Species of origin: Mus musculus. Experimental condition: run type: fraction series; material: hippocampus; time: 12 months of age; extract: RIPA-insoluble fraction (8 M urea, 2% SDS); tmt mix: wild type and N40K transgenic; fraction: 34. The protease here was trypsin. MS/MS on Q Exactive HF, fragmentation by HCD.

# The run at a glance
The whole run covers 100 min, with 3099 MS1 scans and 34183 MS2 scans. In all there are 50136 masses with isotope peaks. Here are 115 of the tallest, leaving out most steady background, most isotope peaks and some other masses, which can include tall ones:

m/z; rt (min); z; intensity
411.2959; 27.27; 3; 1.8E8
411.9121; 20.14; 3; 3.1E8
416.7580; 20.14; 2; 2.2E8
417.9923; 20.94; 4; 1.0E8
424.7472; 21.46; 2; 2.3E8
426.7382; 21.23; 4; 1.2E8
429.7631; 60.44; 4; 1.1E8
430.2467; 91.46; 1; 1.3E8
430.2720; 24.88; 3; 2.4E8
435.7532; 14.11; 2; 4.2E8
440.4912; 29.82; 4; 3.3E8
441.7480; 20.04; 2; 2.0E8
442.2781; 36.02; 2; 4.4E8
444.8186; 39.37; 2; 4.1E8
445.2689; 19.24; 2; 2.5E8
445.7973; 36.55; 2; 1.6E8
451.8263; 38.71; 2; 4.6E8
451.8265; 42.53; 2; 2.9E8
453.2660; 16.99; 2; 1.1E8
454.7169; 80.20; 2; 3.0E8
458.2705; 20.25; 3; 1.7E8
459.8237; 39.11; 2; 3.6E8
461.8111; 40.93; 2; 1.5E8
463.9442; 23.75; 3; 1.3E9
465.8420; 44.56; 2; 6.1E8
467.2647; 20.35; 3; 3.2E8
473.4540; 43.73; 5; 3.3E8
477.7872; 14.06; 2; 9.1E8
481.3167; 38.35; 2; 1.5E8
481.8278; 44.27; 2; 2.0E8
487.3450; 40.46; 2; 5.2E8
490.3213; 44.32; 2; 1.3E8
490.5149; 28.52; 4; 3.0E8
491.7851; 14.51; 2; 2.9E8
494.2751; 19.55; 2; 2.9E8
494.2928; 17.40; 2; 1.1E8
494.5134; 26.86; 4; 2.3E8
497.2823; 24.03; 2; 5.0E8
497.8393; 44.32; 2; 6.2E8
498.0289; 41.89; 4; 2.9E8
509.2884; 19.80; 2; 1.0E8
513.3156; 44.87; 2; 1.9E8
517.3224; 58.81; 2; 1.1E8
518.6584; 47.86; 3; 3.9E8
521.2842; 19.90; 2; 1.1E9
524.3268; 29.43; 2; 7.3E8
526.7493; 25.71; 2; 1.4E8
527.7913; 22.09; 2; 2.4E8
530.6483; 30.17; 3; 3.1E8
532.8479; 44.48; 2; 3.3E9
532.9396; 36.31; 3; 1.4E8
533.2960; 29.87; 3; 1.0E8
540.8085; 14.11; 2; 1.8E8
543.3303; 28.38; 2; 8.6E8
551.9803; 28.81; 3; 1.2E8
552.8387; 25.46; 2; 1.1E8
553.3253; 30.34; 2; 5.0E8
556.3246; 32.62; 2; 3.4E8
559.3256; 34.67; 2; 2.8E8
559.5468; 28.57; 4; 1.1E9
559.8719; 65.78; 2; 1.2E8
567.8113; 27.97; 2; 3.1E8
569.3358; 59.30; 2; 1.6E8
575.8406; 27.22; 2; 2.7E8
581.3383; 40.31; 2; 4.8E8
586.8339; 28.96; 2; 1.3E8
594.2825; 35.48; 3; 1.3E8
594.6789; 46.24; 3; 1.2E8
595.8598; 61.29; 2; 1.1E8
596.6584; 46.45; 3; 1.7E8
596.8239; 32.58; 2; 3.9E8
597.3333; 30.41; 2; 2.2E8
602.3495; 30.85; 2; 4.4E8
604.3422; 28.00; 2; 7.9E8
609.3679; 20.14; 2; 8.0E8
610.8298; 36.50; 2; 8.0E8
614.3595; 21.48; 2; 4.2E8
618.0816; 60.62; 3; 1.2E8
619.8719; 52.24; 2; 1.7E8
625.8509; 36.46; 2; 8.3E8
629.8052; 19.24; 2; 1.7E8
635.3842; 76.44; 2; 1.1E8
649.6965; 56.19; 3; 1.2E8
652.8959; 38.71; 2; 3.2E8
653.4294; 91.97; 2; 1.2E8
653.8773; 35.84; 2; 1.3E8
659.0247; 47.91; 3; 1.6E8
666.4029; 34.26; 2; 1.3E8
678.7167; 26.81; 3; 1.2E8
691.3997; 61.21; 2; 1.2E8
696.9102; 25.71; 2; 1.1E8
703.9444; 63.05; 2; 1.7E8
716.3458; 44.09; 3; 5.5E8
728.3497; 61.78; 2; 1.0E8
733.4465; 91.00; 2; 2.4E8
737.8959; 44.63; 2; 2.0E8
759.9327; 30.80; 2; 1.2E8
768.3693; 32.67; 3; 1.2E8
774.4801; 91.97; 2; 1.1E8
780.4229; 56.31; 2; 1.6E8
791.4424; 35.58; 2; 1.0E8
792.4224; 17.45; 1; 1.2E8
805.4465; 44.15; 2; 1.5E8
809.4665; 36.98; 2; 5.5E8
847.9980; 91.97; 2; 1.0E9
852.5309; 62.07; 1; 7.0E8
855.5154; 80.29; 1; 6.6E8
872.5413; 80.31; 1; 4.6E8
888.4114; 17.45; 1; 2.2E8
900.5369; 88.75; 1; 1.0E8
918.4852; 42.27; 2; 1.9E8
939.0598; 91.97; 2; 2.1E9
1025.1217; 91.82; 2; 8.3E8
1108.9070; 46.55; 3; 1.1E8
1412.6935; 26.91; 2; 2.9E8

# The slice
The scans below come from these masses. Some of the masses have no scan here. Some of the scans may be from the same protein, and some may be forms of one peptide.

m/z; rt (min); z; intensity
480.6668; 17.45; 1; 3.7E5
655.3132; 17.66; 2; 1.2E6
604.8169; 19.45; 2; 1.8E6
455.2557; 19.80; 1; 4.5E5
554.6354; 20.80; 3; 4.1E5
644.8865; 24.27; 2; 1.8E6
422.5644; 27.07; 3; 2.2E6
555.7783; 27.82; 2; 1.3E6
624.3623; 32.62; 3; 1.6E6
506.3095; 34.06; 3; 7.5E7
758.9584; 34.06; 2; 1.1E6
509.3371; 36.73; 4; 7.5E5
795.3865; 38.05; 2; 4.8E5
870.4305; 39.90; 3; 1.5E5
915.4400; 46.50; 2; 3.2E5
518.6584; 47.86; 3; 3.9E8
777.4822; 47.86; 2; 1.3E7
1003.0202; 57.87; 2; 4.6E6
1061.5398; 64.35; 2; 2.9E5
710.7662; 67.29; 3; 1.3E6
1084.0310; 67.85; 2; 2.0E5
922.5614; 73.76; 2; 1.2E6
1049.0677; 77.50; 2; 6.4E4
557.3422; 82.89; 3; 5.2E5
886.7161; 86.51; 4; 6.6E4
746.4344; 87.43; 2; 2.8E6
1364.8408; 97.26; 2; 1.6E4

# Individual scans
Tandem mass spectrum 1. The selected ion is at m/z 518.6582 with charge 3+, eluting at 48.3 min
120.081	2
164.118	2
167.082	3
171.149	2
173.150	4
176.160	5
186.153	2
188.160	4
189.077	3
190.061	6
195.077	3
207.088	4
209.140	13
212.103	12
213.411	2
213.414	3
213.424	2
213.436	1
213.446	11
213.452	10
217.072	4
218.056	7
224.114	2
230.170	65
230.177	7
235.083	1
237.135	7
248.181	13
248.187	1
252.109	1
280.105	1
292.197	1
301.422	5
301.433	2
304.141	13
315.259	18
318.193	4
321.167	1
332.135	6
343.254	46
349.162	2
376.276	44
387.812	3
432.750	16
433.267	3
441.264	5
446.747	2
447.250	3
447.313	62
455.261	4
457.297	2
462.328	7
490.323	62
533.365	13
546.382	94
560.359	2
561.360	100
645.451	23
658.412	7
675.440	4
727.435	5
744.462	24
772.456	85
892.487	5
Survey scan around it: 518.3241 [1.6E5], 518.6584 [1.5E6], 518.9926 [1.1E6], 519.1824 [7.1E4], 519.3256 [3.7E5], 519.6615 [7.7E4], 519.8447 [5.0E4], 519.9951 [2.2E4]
Putative IDs:
1. [+229.1629]-IFAPNHVVAK[+229.1629] (prob. 99%)
Peak identities:
376.276: y1
447.313: y2
546.382: y3
645.451: y4
343.254: b1
490.323: b2
561.360: b3
658.412: b4
772.456: b5
455.261: b6^2
892.487: b6-NH3
446.747: b6-NH3^2
315.259: a1
462.328: a2
533.365: a3
744.462: a5
209.140: int. HV-CO
212.103: int. PN
224.114: int. NH-CO
237.135: int. HV
252.109: int. NH
349.162: int. PNH
120.081: Imm-F
230.170: whole tag

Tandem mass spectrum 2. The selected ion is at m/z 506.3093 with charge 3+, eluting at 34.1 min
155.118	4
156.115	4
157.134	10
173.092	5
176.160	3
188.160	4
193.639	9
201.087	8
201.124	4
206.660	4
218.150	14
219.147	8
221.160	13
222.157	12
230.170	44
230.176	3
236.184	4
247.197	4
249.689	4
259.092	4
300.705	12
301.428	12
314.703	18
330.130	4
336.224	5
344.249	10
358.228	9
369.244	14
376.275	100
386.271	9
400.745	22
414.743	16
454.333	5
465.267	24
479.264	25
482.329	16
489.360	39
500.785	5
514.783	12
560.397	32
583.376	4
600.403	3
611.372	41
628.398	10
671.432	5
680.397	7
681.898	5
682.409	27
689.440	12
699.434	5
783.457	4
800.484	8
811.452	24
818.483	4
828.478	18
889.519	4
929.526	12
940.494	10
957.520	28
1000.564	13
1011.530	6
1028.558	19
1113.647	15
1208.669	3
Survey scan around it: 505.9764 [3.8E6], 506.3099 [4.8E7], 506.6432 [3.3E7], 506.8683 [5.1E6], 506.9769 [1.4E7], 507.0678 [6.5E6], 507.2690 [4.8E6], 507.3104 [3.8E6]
Putative IDs:
1. [+229.1629]-RIEAEEAIK[+229.1629] (prob. 99%)
Peak identities:
376.275: y1
489.360: y2
560.397: y3
689.440: y4
818.483: y5
889.519: y6
386.271: b1
193.639: b1^2
628.398: b3
314.703: b3^2
699.434: b4
828.478: b5
414.743: b5^2
957.520: b6
479.264: b6^2
1028.558: b7
514.783: b7^2
671.432: y4-H2O
482.329: b2-NH3
611.372: b3-NH3
682.409: b4-NH3
811.452: b5-NH3
940.494: b6-NH3
1011.530: b7-NH3
600.403: a3
800.484: a5
929.526: a6
1000.564: a7
173.092: int. EA-CO
201.087: int. EA
259.092: int. EE
330.130: int. EAE
230.170: whole tag

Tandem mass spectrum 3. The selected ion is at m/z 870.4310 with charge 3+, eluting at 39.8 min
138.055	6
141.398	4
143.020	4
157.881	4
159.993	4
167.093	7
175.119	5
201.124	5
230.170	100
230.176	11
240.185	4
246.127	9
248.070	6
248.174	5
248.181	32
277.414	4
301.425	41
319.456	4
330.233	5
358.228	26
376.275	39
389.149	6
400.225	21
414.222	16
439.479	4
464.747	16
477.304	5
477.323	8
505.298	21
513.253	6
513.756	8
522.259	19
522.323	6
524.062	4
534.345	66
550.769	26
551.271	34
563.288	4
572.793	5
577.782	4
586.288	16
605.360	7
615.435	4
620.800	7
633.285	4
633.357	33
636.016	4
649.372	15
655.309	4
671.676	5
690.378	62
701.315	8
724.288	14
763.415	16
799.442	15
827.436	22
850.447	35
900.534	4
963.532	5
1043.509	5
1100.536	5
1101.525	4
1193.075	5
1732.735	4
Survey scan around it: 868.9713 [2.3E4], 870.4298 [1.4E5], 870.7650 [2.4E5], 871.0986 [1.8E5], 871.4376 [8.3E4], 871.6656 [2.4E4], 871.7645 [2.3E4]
Putative IDs:
1. [+229.1629]-QFQGHTDGASC[+57.0215]IDISNDGTK[+229.1629] (prob. 99%)
Peak identities:
376.275: y1
477.323: y2
534.345: y3
649.372: y4
763.415: y5
850.447: y6
963.532: y7
358.228: b1
505.298: b2
633.357: b3
690.378: b4
827.436: b5
414.222: b5^2
464.747: b6^2
1043.509: b7
522.259: b7^2
1100.536: b8
550.769: b8^2
586.288: b9^2
513.253: b7-H2O^2
620.800: b10-H2O^2
330.233: a1
477.304: a2
605.360: a3
799.442: a5
201.124: int. IS
248.070: int. SC[+57.0215]
389.149: int. C[+57.0215]ID
230.170: whole tag
513.756: b7-H2O^2 iso1
551.271: b8^2 iso1

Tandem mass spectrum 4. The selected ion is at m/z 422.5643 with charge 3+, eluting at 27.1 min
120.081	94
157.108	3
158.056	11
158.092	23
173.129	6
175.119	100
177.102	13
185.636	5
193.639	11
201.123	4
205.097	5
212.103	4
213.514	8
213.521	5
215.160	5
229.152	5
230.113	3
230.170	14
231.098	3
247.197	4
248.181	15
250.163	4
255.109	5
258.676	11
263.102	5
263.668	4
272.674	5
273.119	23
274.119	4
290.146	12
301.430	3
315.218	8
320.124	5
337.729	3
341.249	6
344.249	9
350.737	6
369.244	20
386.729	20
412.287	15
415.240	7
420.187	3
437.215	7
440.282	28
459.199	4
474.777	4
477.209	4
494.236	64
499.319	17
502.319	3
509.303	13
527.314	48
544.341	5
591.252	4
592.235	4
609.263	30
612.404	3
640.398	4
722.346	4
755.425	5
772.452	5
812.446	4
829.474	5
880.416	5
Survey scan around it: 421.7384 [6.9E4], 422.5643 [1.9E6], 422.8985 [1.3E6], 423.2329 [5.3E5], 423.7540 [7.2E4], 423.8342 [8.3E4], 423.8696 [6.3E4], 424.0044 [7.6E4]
Putative IDs:
1. [+229.1629]-RASIDGFDR (prob. 99%)
Peak identities:
175.119: y1
290.146: y2
437.215: y3
494.236: y4
609.263: y5
722.346: y6
880.416: y8
193.639: b1^2
544.341: b3
272.674: b3^2
772.452: b5
386.729: b5^2
829.474: b6
415.240: b6^2
157.108: y1-H2O
158.092: y1-NH3
273.119: y2-NH3
420.187: y3-NH3
477.209: y4-NH3
591.252: y5-H2O
592.235: y5-NH3
440.282: b2-NH3
527.314: b3-NH3
263.668: b3-H2O^2
640.398: b4-NH3
755.425: b5-NH3
812.446: b6-NH3
173.129: int. SI-CO
177.102: int. GF-CO
201.123: int. SI
205.097: int. GF
263.102: int. FD
320.124: int. DGF
120.081: Imm-F
230.170: whole tag

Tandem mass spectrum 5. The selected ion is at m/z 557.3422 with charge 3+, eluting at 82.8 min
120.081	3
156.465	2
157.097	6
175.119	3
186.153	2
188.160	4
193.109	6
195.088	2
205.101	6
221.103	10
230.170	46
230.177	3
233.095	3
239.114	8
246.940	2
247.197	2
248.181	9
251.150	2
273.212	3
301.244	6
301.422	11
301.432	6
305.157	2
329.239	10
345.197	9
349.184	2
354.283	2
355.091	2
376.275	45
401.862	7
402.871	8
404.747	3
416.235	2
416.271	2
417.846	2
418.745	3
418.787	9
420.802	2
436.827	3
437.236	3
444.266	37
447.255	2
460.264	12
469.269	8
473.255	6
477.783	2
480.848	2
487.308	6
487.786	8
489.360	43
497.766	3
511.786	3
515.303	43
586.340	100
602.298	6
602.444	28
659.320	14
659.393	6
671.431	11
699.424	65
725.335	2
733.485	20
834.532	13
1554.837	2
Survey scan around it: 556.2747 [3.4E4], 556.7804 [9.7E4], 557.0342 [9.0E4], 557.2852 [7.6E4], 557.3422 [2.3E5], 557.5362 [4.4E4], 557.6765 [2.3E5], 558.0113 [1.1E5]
Putative IDs:
1. [+229.1629]-VDAALHTMLLK[+229.1629] (prob. 99%)
Peak identities:
376.275: y1
489.360: y2
602.444: y3
733.485: y4
834.532: y5
329.239: b1
444.266: b2
515.303: b3
586.340: b4
699.424: b5
418.745: b6^2
469.269: b7^2
477.783: y6-NH3^2
460.264: b7-H2O^2
301.244: a1
416.271: a2
487.308: a3
671.431: a5
205.101: int. TM-CO
221.103: int. HT-H2O
233.095: int. TM
239.114: int. HT
251.150: int. LH
230.170: whole tag

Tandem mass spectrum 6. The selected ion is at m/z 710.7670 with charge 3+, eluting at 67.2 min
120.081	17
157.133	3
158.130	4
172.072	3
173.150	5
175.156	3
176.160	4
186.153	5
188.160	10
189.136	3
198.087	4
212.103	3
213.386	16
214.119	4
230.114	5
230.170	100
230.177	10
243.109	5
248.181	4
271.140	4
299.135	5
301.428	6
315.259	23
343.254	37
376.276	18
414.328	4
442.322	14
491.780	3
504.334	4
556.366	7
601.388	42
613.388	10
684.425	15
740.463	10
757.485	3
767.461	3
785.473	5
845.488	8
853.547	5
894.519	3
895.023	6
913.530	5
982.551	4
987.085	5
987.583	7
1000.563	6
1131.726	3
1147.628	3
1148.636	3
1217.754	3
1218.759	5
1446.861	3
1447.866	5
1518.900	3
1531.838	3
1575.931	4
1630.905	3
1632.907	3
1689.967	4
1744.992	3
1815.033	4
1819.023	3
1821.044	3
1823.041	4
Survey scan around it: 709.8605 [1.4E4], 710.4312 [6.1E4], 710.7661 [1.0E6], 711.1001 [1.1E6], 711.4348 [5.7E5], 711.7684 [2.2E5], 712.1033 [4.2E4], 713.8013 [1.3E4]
Putative IDs:
1. [+229.1629]-LVNGATQSFIIRPQK[+229.1629] (prob. 99%)
Peak identities:
376.276: y1
504.334: y2
601.388: y3
757.485: y4
1217.754: y8
1446.861: y10
894.519: y14^2
343.254: b1
442.322: b2
556.366: b3
613.388: b4
684.425: b5
785.473: b6
913.530: b7
1000.563: b8
1147.628: b9
740.463: y4-NH3
853.547: y5-NH3
767.461: b6-H2O
982.551: b8-H2O
315.259: a1
414.328: a2
172.072: int. NG
212.103: int. TQ-H2O
214.119: int. VN
230.114: int. TQ
243.109: int. NGA
271.140: int. VNG
120.081: Imm-F
230.170: whole tag
895.023: y14^2 iso1
1148.636: b9 iso1
1447.866: y10 iso1

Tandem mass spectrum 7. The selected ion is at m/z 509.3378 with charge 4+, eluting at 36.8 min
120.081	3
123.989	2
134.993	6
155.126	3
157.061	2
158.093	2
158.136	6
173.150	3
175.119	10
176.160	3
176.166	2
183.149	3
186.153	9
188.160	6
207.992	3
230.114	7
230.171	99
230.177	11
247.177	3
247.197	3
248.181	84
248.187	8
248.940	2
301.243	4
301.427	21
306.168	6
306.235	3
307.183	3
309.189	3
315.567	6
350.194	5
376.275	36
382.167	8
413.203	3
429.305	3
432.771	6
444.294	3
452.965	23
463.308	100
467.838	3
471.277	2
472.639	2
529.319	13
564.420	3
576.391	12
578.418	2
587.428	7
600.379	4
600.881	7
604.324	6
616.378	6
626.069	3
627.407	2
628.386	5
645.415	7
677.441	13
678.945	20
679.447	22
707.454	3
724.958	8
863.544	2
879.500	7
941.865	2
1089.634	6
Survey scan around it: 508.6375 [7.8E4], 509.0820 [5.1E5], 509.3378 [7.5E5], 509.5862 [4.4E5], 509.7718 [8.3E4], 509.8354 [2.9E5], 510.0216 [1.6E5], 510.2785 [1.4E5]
Putative IDs:
1. [+229.1629]-K[+229.1629]K[+229.1629]PISDTISK[+229.1629] picked at isotope +1 (prob. 99%)
Peak identities:
376.275: y1
463.308: y2
576.391: y3
677.441: y4
879.500: y6
1089.634: y8
587.428: b1
315.567: b2^3
678.945: b6^2
452.965: b6^3
413.203: int. PISD
230.171: whole tag
679.447: b6^2 iso1

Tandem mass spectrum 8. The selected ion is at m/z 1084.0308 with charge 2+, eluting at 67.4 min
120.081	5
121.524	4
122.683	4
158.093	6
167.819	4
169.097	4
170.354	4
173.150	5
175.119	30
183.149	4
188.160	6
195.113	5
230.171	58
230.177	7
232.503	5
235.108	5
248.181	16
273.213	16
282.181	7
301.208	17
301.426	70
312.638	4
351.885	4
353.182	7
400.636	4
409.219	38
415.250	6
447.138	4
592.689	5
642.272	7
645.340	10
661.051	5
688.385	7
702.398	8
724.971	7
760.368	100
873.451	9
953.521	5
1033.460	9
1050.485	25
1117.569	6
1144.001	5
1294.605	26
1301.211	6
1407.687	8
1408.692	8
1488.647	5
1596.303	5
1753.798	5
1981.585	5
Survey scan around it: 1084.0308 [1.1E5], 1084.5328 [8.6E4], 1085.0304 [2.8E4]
Putative IDs:
1. [+229.1629]-ANTEDLPFPPASSSDSFR (prob. 90%)
Peak identities:
175.119: y1
409.219: y3
1050.485: y10
1294.605: y12
1407.687: y13
301.208: b1
415.250: b2
645.340: b4
760.368: b5
873.451: b6
1117.569: b8
158.093: y1-NH3
1033.460: y10-NH3
273.213: a1
169.097: int. PA
195.113: int. PP
235.108: int. SF
353.182: int. PPAS
120.081: Imm-F
230.171: whole tag
1408.692: y13 iso1

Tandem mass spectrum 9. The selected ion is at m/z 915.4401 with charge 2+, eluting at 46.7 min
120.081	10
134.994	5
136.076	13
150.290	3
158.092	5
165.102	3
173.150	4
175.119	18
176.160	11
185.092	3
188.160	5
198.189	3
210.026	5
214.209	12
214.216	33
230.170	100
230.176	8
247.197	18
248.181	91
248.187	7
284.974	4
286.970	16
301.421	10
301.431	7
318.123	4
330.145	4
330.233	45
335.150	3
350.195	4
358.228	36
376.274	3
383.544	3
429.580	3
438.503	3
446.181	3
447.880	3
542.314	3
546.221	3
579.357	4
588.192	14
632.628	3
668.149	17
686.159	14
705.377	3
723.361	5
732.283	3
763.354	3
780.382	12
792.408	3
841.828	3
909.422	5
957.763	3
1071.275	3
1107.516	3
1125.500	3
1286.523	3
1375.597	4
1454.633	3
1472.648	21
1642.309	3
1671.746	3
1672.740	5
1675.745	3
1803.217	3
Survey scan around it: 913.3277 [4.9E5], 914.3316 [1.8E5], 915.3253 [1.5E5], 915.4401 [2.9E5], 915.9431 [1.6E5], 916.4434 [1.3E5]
Putative IDs:
1. [+229.1629]-QPSYSEEGLFQC[+57.0215]R (prob. 99%)
Peak identities:
175.119: y1
335.150: y2
723.361: y5
780.382: y6
909.422: y7
1125.500: y9
1375.597: y11
1472.648: y12
358.228: b1
542.314: b3
705.377: b4
792.408: b5
1107.516: b8
158.092: y1-NH3
318.123: y2-NH3
446.181: y3-NH3
763.354: y6-NH3
1454.633: y12-H2O
330.233: a1
120.081: Imm-F
136.076: Imm-Y
230.170: whole tag

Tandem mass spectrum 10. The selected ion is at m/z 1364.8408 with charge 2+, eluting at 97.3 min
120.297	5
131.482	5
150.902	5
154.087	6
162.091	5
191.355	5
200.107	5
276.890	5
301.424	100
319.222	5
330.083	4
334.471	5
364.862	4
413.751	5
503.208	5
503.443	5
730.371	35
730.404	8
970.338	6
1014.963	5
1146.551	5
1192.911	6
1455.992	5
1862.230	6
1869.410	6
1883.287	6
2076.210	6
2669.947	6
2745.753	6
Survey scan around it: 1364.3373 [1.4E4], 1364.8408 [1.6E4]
Putative IDs: no reliable match

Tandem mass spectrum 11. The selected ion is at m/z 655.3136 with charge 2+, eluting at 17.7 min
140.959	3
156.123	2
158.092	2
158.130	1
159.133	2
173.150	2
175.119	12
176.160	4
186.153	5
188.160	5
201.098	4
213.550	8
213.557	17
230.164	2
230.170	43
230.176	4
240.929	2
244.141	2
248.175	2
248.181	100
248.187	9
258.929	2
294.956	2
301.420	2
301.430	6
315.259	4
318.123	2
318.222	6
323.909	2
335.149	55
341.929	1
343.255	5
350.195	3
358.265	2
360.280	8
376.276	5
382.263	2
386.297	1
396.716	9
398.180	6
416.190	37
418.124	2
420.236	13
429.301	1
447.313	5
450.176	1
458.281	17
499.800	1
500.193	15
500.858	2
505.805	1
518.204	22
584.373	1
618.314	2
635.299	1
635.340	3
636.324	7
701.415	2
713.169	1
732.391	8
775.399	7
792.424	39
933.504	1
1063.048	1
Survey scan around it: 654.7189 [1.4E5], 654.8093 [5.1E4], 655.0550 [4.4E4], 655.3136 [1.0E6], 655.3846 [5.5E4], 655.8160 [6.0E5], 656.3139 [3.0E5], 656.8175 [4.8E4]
Putative IDs: none found

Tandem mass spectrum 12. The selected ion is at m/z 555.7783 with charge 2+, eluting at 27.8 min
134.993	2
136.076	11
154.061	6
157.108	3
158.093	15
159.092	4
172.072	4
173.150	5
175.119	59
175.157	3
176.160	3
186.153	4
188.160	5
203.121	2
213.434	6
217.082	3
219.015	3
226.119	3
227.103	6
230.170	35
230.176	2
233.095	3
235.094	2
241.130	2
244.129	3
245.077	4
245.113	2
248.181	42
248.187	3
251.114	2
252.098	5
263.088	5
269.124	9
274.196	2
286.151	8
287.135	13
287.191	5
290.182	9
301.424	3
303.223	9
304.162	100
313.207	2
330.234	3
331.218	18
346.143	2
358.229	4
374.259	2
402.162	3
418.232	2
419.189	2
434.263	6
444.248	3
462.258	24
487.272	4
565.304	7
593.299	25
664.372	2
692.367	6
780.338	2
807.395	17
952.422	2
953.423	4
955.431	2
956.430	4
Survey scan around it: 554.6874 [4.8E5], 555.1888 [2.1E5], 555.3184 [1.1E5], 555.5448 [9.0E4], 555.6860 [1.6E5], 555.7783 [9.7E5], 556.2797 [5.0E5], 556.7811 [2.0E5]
Putative IDs:
1. [+229.1629]-TMMVDER (prob. 99%)
Peak identities:
175.119: y1
304.162: y2
419.189: y3
780.338: y6
331.218: b1
462.258: b2
593.299: b3
692.367: b4
807.395: b5
157.108: y1-H2O
158.093: y1-NH3
286.151: y2-H2O
287.135: y2-NH3
402.162: y3-NH3
444.248: b2-H2O
303.223: a1
434.263: a2
565.304: a3
664.372: a4
217.082: int. DE-CO
235.094: int. MM-CO
245.077: int. DE
263.088: int. MM
346.143: int. MVD
230.170: whole tag

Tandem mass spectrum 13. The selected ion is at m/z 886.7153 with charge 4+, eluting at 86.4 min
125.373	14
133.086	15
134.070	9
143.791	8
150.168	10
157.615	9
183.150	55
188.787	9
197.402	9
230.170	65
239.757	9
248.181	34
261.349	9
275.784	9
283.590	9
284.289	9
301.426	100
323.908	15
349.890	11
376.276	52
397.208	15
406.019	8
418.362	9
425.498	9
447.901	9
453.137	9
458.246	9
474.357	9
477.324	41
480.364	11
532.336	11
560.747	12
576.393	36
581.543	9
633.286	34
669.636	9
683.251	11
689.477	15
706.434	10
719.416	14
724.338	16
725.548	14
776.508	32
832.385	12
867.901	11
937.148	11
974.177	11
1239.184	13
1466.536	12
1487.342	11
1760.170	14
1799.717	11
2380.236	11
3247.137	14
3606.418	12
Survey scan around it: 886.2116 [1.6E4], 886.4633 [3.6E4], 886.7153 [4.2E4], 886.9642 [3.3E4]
Putative IDs:
1. [+229.1629]-GAC[+57.0215]DSREDVLDSQALPIGELDSAHSIVTK[+229.1629] picked at isotope +2 (prob. 65%)
2. [+229.1629]-GAC[+57.0215]DSREDVLDSQ[+0.9840]ALPIGELDSAHSIVTK[+229.1629] picked at isotope +1 (prob. 25%)
Peak identities for the first candidate:
376.276: y1
477.324: y2
576.393: y3
689.477: y4
776.508: y5
633.286: b4
560.747: b8^2
724.338: b11^2
397.208: int. PIGE
230.170: whole tag

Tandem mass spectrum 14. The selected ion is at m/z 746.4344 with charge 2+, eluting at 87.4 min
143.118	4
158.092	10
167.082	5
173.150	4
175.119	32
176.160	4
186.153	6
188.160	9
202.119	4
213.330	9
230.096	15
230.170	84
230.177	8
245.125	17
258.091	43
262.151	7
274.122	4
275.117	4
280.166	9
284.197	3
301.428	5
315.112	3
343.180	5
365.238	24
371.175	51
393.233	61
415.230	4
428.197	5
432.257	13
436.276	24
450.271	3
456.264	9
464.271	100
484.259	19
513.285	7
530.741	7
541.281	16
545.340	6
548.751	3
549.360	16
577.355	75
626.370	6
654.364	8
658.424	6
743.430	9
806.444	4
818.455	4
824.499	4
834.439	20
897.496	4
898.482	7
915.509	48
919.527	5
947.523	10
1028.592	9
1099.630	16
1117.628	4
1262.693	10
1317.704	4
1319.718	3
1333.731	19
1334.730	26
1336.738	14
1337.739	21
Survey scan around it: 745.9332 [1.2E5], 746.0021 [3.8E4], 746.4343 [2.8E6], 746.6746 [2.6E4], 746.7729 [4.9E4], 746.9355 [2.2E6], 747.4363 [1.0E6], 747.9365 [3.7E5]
Putative IDs:
1. [+229.1629]-YAIPC[+57.0215]LIGISR (prob. 99%)
Peak identities:
175.119: y1
262.151: y2
432.257: y4
545.340: y5
658.424: y6
818.455: y7
915.509: y8
1028.592: y9
1099.630: y10
393.233: b1
464.271: b2
577.355: b3
834.439: b5
947.523: b6
1117.628: b8
158.092: y1-NH3
245.125: y2-NH3
415.230: y4-NH3
897.496: y8-H2O
898.482: y8-NH3
365.238: a1
436.276: a2
549.360: a3
806.444: a5
919.527: a6
230.096: int. PC[+57.0215]-CO
258.091: int. PC[+57.0215]
274.122: int. C[+57.0215]L
284.197: int. LIG
371.175: int. IPC[+57.0215]
484.259: int. IPC[+57.0215]L
541.281: int. PC[+57.0215]LIG
654.364: int. PC[+57.0215]LIGI
230.170: whole tag

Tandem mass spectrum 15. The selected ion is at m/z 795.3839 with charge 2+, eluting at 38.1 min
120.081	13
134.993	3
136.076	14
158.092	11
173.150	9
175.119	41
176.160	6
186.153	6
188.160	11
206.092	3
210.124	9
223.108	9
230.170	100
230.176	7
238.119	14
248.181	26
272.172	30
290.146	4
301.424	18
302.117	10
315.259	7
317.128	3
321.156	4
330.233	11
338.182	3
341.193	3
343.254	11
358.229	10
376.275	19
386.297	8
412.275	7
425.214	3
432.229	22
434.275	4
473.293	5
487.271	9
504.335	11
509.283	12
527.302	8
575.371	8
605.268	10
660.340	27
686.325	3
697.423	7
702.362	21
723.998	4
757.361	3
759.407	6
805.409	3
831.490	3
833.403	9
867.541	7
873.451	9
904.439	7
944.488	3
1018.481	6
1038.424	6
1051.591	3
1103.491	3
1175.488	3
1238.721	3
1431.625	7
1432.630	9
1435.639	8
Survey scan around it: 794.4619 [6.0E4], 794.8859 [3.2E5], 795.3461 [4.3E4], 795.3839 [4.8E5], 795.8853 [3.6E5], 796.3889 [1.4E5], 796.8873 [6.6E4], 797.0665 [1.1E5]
Putative IDs:
1. [+229.1629]-QETNMANFSYR (prob. 99%)
Peak identities:
175.119: y1
338.182: y2
425.214: y3
686.325: y5
757.361: y6
1103.491: y9
358.229: b1
487.271: b2
702.362: b4
833.403: b5
904.439: b6
1018.481: b7
158.092: y1-NH3
321.156: y2-NH3
330.233: a1
805.409: a5
317.128: int. NMA
120.081: Imm-F
136.076: Imm-Y
230.170: whole tag
Probably co-isolated: [+229.1629]-SDIDVNAAAGAK[+229.1629]/2 at m/z 795.45, with y1 376.275, b2 432.229, y3 504.335, y4 575.371, b4 660.340, b5 759.407, y7 831.490, b6 873.451, b7 944.488

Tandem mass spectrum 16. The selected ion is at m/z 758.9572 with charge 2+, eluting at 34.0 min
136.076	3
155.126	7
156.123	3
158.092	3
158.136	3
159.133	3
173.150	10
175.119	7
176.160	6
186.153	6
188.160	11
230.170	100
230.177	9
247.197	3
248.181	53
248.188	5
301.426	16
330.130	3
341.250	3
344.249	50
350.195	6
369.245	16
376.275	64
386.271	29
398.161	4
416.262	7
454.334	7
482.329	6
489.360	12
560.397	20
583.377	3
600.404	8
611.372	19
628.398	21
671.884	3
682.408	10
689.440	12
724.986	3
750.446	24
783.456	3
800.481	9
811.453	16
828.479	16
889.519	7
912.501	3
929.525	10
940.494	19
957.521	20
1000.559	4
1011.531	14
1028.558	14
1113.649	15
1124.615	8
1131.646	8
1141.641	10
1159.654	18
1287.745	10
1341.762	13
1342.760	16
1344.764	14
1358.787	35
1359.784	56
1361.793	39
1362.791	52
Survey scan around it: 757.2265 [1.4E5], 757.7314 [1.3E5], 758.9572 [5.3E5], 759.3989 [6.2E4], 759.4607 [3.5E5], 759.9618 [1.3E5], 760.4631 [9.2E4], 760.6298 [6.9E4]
Same neutral mass as scan 2, in a different charge state and at about the same time. Shared peaks include scan 2's b5, b6, b7, y1, y2, y3, y4 and y6.
Putative IDs:
1. [+229.1629]-RIEAEEAIK[+229.1629] (prob. 99%)
Peak identities:
376.275: y1
489.360: y2
560.397: y3
689.440: y4
889.519: y6
1131.646: y8
386.271: b1
628.398: b3
828.479: b5
957.521: b6
1028.558: b7
1141.641: b8
1000.559: y7-H2O
482.329: b2-NH3
611.372: b3-NH3
682.408: b4-NH3
811.453: b5-NH3
940.494: b6-NH3
1011.531: b7-NH3
1124.615: b8-NH3
600.404: a3
800.481: a5
929.525: a6
1113.649: a8
750.446: precursor-NH3^2
330.130: int. EAE
230.170: whole tag

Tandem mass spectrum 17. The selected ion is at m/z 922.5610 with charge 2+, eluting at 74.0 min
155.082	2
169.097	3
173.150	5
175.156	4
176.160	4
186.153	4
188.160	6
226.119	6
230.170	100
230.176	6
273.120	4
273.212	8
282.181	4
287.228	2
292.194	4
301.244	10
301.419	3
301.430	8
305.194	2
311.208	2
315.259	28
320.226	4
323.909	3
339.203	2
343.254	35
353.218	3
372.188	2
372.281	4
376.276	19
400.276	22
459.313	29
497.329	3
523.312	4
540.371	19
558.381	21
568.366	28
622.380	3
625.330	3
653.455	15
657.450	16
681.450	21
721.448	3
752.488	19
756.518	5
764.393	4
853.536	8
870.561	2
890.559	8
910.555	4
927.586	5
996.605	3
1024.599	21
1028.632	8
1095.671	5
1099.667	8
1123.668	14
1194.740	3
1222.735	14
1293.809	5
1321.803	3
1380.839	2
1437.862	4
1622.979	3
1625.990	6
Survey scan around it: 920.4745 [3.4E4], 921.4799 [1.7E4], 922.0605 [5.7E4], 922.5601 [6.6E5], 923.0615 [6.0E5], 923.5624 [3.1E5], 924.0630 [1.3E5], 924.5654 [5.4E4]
Putative IDs:
1. [+229.1629]-LGPALATGNVVVM[+15.9949]K[+229.1629] (prob. 99%)
Peak identities:
376.276: y1
523.312: y2
622.380: y3
721.448: y4
343.254: b1
400.276: b2
497.329: b3
568.366: b4
681.450: b5
752.488: b6
853.536: b7
910.555: b8
1024.599: b9
1123.668: b10
1222.735: b11
1321.803: b12
459.313: y2-CH4SO
558.381: y3-CH4SO
657.450: y4-CH4SO
756.518: y5-CH4SO
870.561: y6-CH4SO
927.586: y7-CH4SO
1028.632: y8-CH4SO
1099.667: y9-CH4SO
1380.839: y12-CH4SO
1437.862: y13-CH4SO
315.259: a1
372.281: a2
540.371: a4
653.455: a5
996.605: a9
1095.671: a10
1194.740: a11
1293.809: a12
890.559: precursor-CH4SO^2
155.082: int. GP
169.097: int. PA
226.119: int. GPA
273.120: int. TGN
282.181: int. PAL
339.203: int. GPAL
353.218: int. PALA
372.188: int. TGNV
230.170: whole tag

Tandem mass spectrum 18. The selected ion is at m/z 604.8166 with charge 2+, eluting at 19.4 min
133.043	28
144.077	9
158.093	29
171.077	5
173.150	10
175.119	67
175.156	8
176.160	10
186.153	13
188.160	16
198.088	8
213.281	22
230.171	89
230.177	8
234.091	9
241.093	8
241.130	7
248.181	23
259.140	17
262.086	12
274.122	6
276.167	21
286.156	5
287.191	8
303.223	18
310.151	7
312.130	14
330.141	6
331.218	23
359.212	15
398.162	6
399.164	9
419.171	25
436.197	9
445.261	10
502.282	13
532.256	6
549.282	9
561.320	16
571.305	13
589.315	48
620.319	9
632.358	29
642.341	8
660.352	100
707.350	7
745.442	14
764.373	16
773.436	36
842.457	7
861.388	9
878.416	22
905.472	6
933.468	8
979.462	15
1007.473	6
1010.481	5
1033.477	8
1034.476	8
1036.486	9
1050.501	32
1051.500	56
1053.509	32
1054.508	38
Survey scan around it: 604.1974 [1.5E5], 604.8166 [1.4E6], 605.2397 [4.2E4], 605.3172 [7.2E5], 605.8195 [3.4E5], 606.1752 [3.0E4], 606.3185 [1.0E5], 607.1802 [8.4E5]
Putative IDs:
1. [+229.1629]-TNGSALC[+57.0215]TR (prob. 99%)
Peak identities:
175.119: y1
276.167: y2
436.197: y3
549.282: y4
620.319: y5
707.350: y6
764.373: y7
878.416: y8
331.218: b1
445.261: b2
502.282: b3
589.315: b4
660.352: b5
773.436: b6
933.468: b7
158.093: y1-NH3
259.140: y2-NH3
419.171: y3-NH3
532.256: y4-NH3
861.388: y8-NH3
571.305: b4-H2O
642.341: b5-H2O
303.223: a1
561.320: a4
632.358: a5
745.442: a6
905.472: a7
234.091: int. C[+57.0215]T-CO
262.086: int. C[+57.0215]T
274.122: int. LC[+57.0215]
330.141: int. NGSA
133.043: Imm-C(cam)
230.171: whole tag

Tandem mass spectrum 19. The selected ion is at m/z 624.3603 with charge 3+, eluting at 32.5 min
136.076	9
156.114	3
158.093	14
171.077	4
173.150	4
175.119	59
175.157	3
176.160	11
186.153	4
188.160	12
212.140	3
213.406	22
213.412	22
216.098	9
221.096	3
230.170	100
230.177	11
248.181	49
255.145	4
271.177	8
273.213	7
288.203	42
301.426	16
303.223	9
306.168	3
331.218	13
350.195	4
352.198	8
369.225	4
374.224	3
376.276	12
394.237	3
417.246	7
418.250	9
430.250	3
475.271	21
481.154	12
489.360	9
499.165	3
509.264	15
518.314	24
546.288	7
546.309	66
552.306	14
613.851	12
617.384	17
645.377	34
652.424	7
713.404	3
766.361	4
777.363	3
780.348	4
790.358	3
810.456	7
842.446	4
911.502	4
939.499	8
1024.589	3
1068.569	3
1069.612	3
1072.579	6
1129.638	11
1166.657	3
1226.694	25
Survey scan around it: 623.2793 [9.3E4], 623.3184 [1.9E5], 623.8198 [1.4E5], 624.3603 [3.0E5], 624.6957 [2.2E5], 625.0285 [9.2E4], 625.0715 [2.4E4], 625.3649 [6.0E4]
Putative IDs:
1. [+229.1629]-TSGAVPPK[+229.1629]EEELR (prob. 99%)
Peak identities:
175.119: y1
288.203: y2
417.246: y3
546.288: y4
1129.638: y7
1226.694: y8
613.851: y8^2
331.218: b1
418.250: b2
475.271: b3
546.309: b4
645.377: b5
158.093: y1-NH3
271.177: y2-NH3
303.223: a1
518.314: a4
617.384: a5
216.098: int. SGA
713.404: int. PK[+229.1629]EE
810.456: int. PPK[+229.1629]EE
842.446: int. PK[+229.1629]EEE
939.499: int. PPK[+229.1629]EEE
230.170: whole tag

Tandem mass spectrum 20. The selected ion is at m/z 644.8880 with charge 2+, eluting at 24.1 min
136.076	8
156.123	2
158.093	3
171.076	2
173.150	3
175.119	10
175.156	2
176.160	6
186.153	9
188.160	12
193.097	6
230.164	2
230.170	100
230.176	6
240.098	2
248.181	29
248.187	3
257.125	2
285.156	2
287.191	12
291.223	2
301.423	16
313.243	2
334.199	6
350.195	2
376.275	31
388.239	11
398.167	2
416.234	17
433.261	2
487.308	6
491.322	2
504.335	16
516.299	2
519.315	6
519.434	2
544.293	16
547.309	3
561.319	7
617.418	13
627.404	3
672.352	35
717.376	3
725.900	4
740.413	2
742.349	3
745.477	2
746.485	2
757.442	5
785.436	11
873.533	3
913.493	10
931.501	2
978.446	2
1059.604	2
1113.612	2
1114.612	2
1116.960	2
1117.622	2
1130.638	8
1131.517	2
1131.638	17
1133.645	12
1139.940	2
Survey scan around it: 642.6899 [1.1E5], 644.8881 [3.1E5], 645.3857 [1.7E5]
Putative IDs:
1. [+229.1629]-GEQQIQK[+229.1629] (prob. 99%)
Peak identities:
376.275: y1
504.335: y2
617.418: y3
745.477: y4
873.533: y5
287.191: b1
416.234: b2
544.293: b3
672.352: b4
785.436: b5
913.493: b6
487.308: y2-NH3
388.239: a2
516.299: a3
757.442: a5
230.170: whole tag

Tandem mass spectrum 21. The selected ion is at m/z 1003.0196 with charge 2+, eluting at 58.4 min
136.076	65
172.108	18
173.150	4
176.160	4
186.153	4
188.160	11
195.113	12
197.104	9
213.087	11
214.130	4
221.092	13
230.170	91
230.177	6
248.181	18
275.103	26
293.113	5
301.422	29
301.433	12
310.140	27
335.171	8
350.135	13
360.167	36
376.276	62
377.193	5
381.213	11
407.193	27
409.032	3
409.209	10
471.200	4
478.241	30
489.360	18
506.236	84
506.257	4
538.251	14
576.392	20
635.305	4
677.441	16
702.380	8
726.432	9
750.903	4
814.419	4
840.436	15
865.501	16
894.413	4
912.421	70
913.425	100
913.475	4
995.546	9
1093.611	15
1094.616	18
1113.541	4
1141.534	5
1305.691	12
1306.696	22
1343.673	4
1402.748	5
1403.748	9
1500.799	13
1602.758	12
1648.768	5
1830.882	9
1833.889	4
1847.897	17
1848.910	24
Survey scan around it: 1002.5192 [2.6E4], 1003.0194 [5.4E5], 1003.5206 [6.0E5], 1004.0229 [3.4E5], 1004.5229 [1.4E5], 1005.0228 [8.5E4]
Putative IDs:
1. [+42.0106]-SYGRPPPDVEGMTSLK[+229.1629] (prob. 99%)
Peak identities:
376.276: y1
489.360: y2
576.392: y3
677.441: y4
865.501: y6
1093.611: y8
1305.691: y10
1402.748: y11
293.113: b2
350.135: b3
506.236: b4
912.421: b8
275.103: b2-H2O
894.413: b8-H2O
478.241: a4
310.140: int. PPD
377.193: int. YGR
407.193: int. PPPD
409.209: int. PPDV
506.257: int. PPPDV
538.251: int. PPDVE
635.305: int. PPPDVE
136.076: Imm-Y
230.170: whole tag
1094.616: y8 iso1

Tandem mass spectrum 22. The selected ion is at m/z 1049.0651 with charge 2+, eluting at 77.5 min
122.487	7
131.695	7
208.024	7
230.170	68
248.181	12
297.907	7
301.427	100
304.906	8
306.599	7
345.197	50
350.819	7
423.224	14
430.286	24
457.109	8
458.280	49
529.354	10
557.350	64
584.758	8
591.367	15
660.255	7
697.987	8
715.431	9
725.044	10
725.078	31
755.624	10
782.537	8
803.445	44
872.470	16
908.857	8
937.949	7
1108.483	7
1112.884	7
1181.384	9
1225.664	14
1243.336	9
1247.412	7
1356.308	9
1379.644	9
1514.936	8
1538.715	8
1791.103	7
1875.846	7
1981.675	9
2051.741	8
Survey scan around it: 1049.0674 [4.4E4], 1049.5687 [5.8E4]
Putative IDs:
1. [+229.1629]-DIVWEPPVEPDNTK[+229.1629] (prob. 90%)
Peak identities:
591.367: y3
803.445: y5
1225.664: y9
345.197: b1
458.280: b2
557.350: b3
872.470: b5
430.286: a2
529.354: a3
423.224: int. EPPV
230.170: whole tag

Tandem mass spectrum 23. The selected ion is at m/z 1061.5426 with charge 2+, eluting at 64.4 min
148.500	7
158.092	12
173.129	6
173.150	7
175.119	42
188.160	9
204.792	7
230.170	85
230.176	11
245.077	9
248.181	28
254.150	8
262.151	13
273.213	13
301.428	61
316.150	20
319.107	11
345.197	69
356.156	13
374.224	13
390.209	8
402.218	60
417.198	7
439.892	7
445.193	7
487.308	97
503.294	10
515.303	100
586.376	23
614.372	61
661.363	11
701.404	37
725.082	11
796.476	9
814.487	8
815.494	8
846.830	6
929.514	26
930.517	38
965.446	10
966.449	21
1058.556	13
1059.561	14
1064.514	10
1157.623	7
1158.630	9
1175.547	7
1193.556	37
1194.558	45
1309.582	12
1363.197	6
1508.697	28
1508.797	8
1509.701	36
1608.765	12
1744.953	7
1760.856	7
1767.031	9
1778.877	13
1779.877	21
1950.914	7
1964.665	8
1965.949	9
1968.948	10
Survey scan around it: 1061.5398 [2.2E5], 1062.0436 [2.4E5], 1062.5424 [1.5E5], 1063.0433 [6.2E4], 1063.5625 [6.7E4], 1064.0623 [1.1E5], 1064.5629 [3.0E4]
Putative IDs:
1. [+229.1629]-DGLVSLDEVSGC[+57.0215]GTLQSR (prob. 99%)
Peak identities:
175.119: y1
262.151: y2
390.209: y3
503.294: y4
661.363: y6
965.446: y9
1064.514: y10
1193.556: y11
1508.697: y14
345.197: b1
402.218: b2
515.303: b3
614.372: b4
701.404: b5
814.487: b6
929.514: b7
1058.556: b8
1157.623: b9
158.092: y1-NH3
1175.547: y11-H2O
1760.856: y17-NH3
796.476: b6-H2O
374.224: a2
487.308: a3
586.376: a4
245.077: int. DE
316.150: int. SLD
319.107: int. C[+57.0215]GT
445.193: int. SLDE
230.170: whole tag
815.494: b6 iso1
1059.561: b8 iso1
1158.630: b9 iso1
1194.558: y11 iso1
1509.701: y14 iso1

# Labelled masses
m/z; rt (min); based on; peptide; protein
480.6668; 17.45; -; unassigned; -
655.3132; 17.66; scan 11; unassigned; -
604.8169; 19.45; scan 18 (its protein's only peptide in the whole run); [+229.1629]-TNGSALC[+57.0215]TR; Flii (rests on one peptide)
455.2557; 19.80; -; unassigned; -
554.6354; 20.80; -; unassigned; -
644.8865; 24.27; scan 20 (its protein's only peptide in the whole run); [+229.1629]-GEQQIQK[+229.1629]; Supt16h (rests on one peptide)
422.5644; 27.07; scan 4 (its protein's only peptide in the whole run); [+229.1629]-RASIDGFDR; Grm8 (rests on one peptide)
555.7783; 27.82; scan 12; [+229.1629]-TMMVDER; Raph1
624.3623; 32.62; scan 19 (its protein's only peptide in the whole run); [+229.1629]-TSGAVPPK[+229.1629]EEELR; Anapc2 (rests on one peptide)
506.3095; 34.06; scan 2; [+229.1629]-RIEAEEAIK[+229.1629]; Elavl4 (or a close relative)
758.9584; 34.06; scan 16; [+229.1629]-RIEAEEAIK[+229.1629]; Elavl4 (or a close relative)
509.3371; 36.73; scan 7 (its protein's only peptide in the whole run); [+229.1629]-K[+229.1629]K[+229.1629]PISDTISK[+229.1629] picked at isotope +1; Fmn2 (rests on one peptide)
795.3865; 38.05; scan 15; [+229.1629]-QETNMANFSYR; Raph1
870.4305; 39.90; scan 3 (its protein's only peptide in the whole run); [+229.1629]-QFQGHTDGASC[+57.0215]IDISNDGTK[+229.1629]; Tle1 (or a close relative) (rests on one peptide)
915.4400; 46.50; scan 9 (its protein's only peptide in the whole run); [+229.1629]-QPSYSEEGLFQC[+57.0215]R; Znf445 (rests on one peptide)
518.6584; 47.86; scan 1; [+229.1629]-IFAPNHVVAK[+229.1629]; Rpl18a
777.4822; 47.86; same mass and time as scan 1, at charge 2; [+229.1629]-IFAPNHVVAK[+229.1629]; Rpl18a
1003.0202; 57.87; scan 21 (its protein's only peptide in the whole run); [+42.0106]-SYGRPPPDVEGMTSLK[+229.1629]; Srsf2 (rests on one peptide)
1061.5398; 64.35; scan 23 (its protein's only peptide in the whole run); [+229.1629]-DGLVSLDEVSGC[+57.0215]GTLQSR; Sphk2 (rests on one peptide)
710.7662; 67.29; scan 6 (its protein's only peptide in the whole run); [+229.1629]-LVNGATQSFIIRPQK[+229.1629]; Ptk2 (rests on one peptide)
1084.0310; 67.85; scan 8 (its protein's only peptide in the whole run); [+229.1629]-ANTEDLPFPPASSSDSFR; Pisd (rests on one peptide)
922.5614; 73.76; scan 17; [+229.1629]-LGPALATGNVVVM[+15.9949]K[+229.1629]; Aldh2
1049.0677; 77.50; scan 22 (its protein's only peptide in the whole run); [+229.1629]-DIVWEPPVEPDNTK[+229.1629]; Itih4 (rests on one peptide)
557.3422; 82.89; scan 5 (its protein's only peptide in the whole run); [+229.1629]-VDAALHTMLLK[+229.1629]; Naa35 (rests on one peptide)
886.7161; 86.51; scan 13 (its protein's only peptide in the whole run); [+229.1629]-GAC[+57.0215]DSREDVLDSQALPIGELDSAHSIVTK[+229.1629] picked at isotope +2 (uncertain); Fmn2 (rests on one peptide)
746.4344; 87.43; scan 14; [+229.1629]-YAIPC[+57.0215]LIGISR; Pi4ka
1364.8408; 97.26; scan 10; unassigned; -

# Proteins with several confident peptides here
- Scans 7 and 13: 2 peptides of Formin-2 (Fmn2, Q9JL04). These scans cover residues 85-113 and 1197-1206 of its 1578 residues.
- Scans 12 and 15: 2 peptides of Ras association (RalGDS/AF-6) and pleckstrin homology domains 1 (Raph1, F2Z3U3). These scans cover residues 58-68 and 285-291 of its 1266 residues.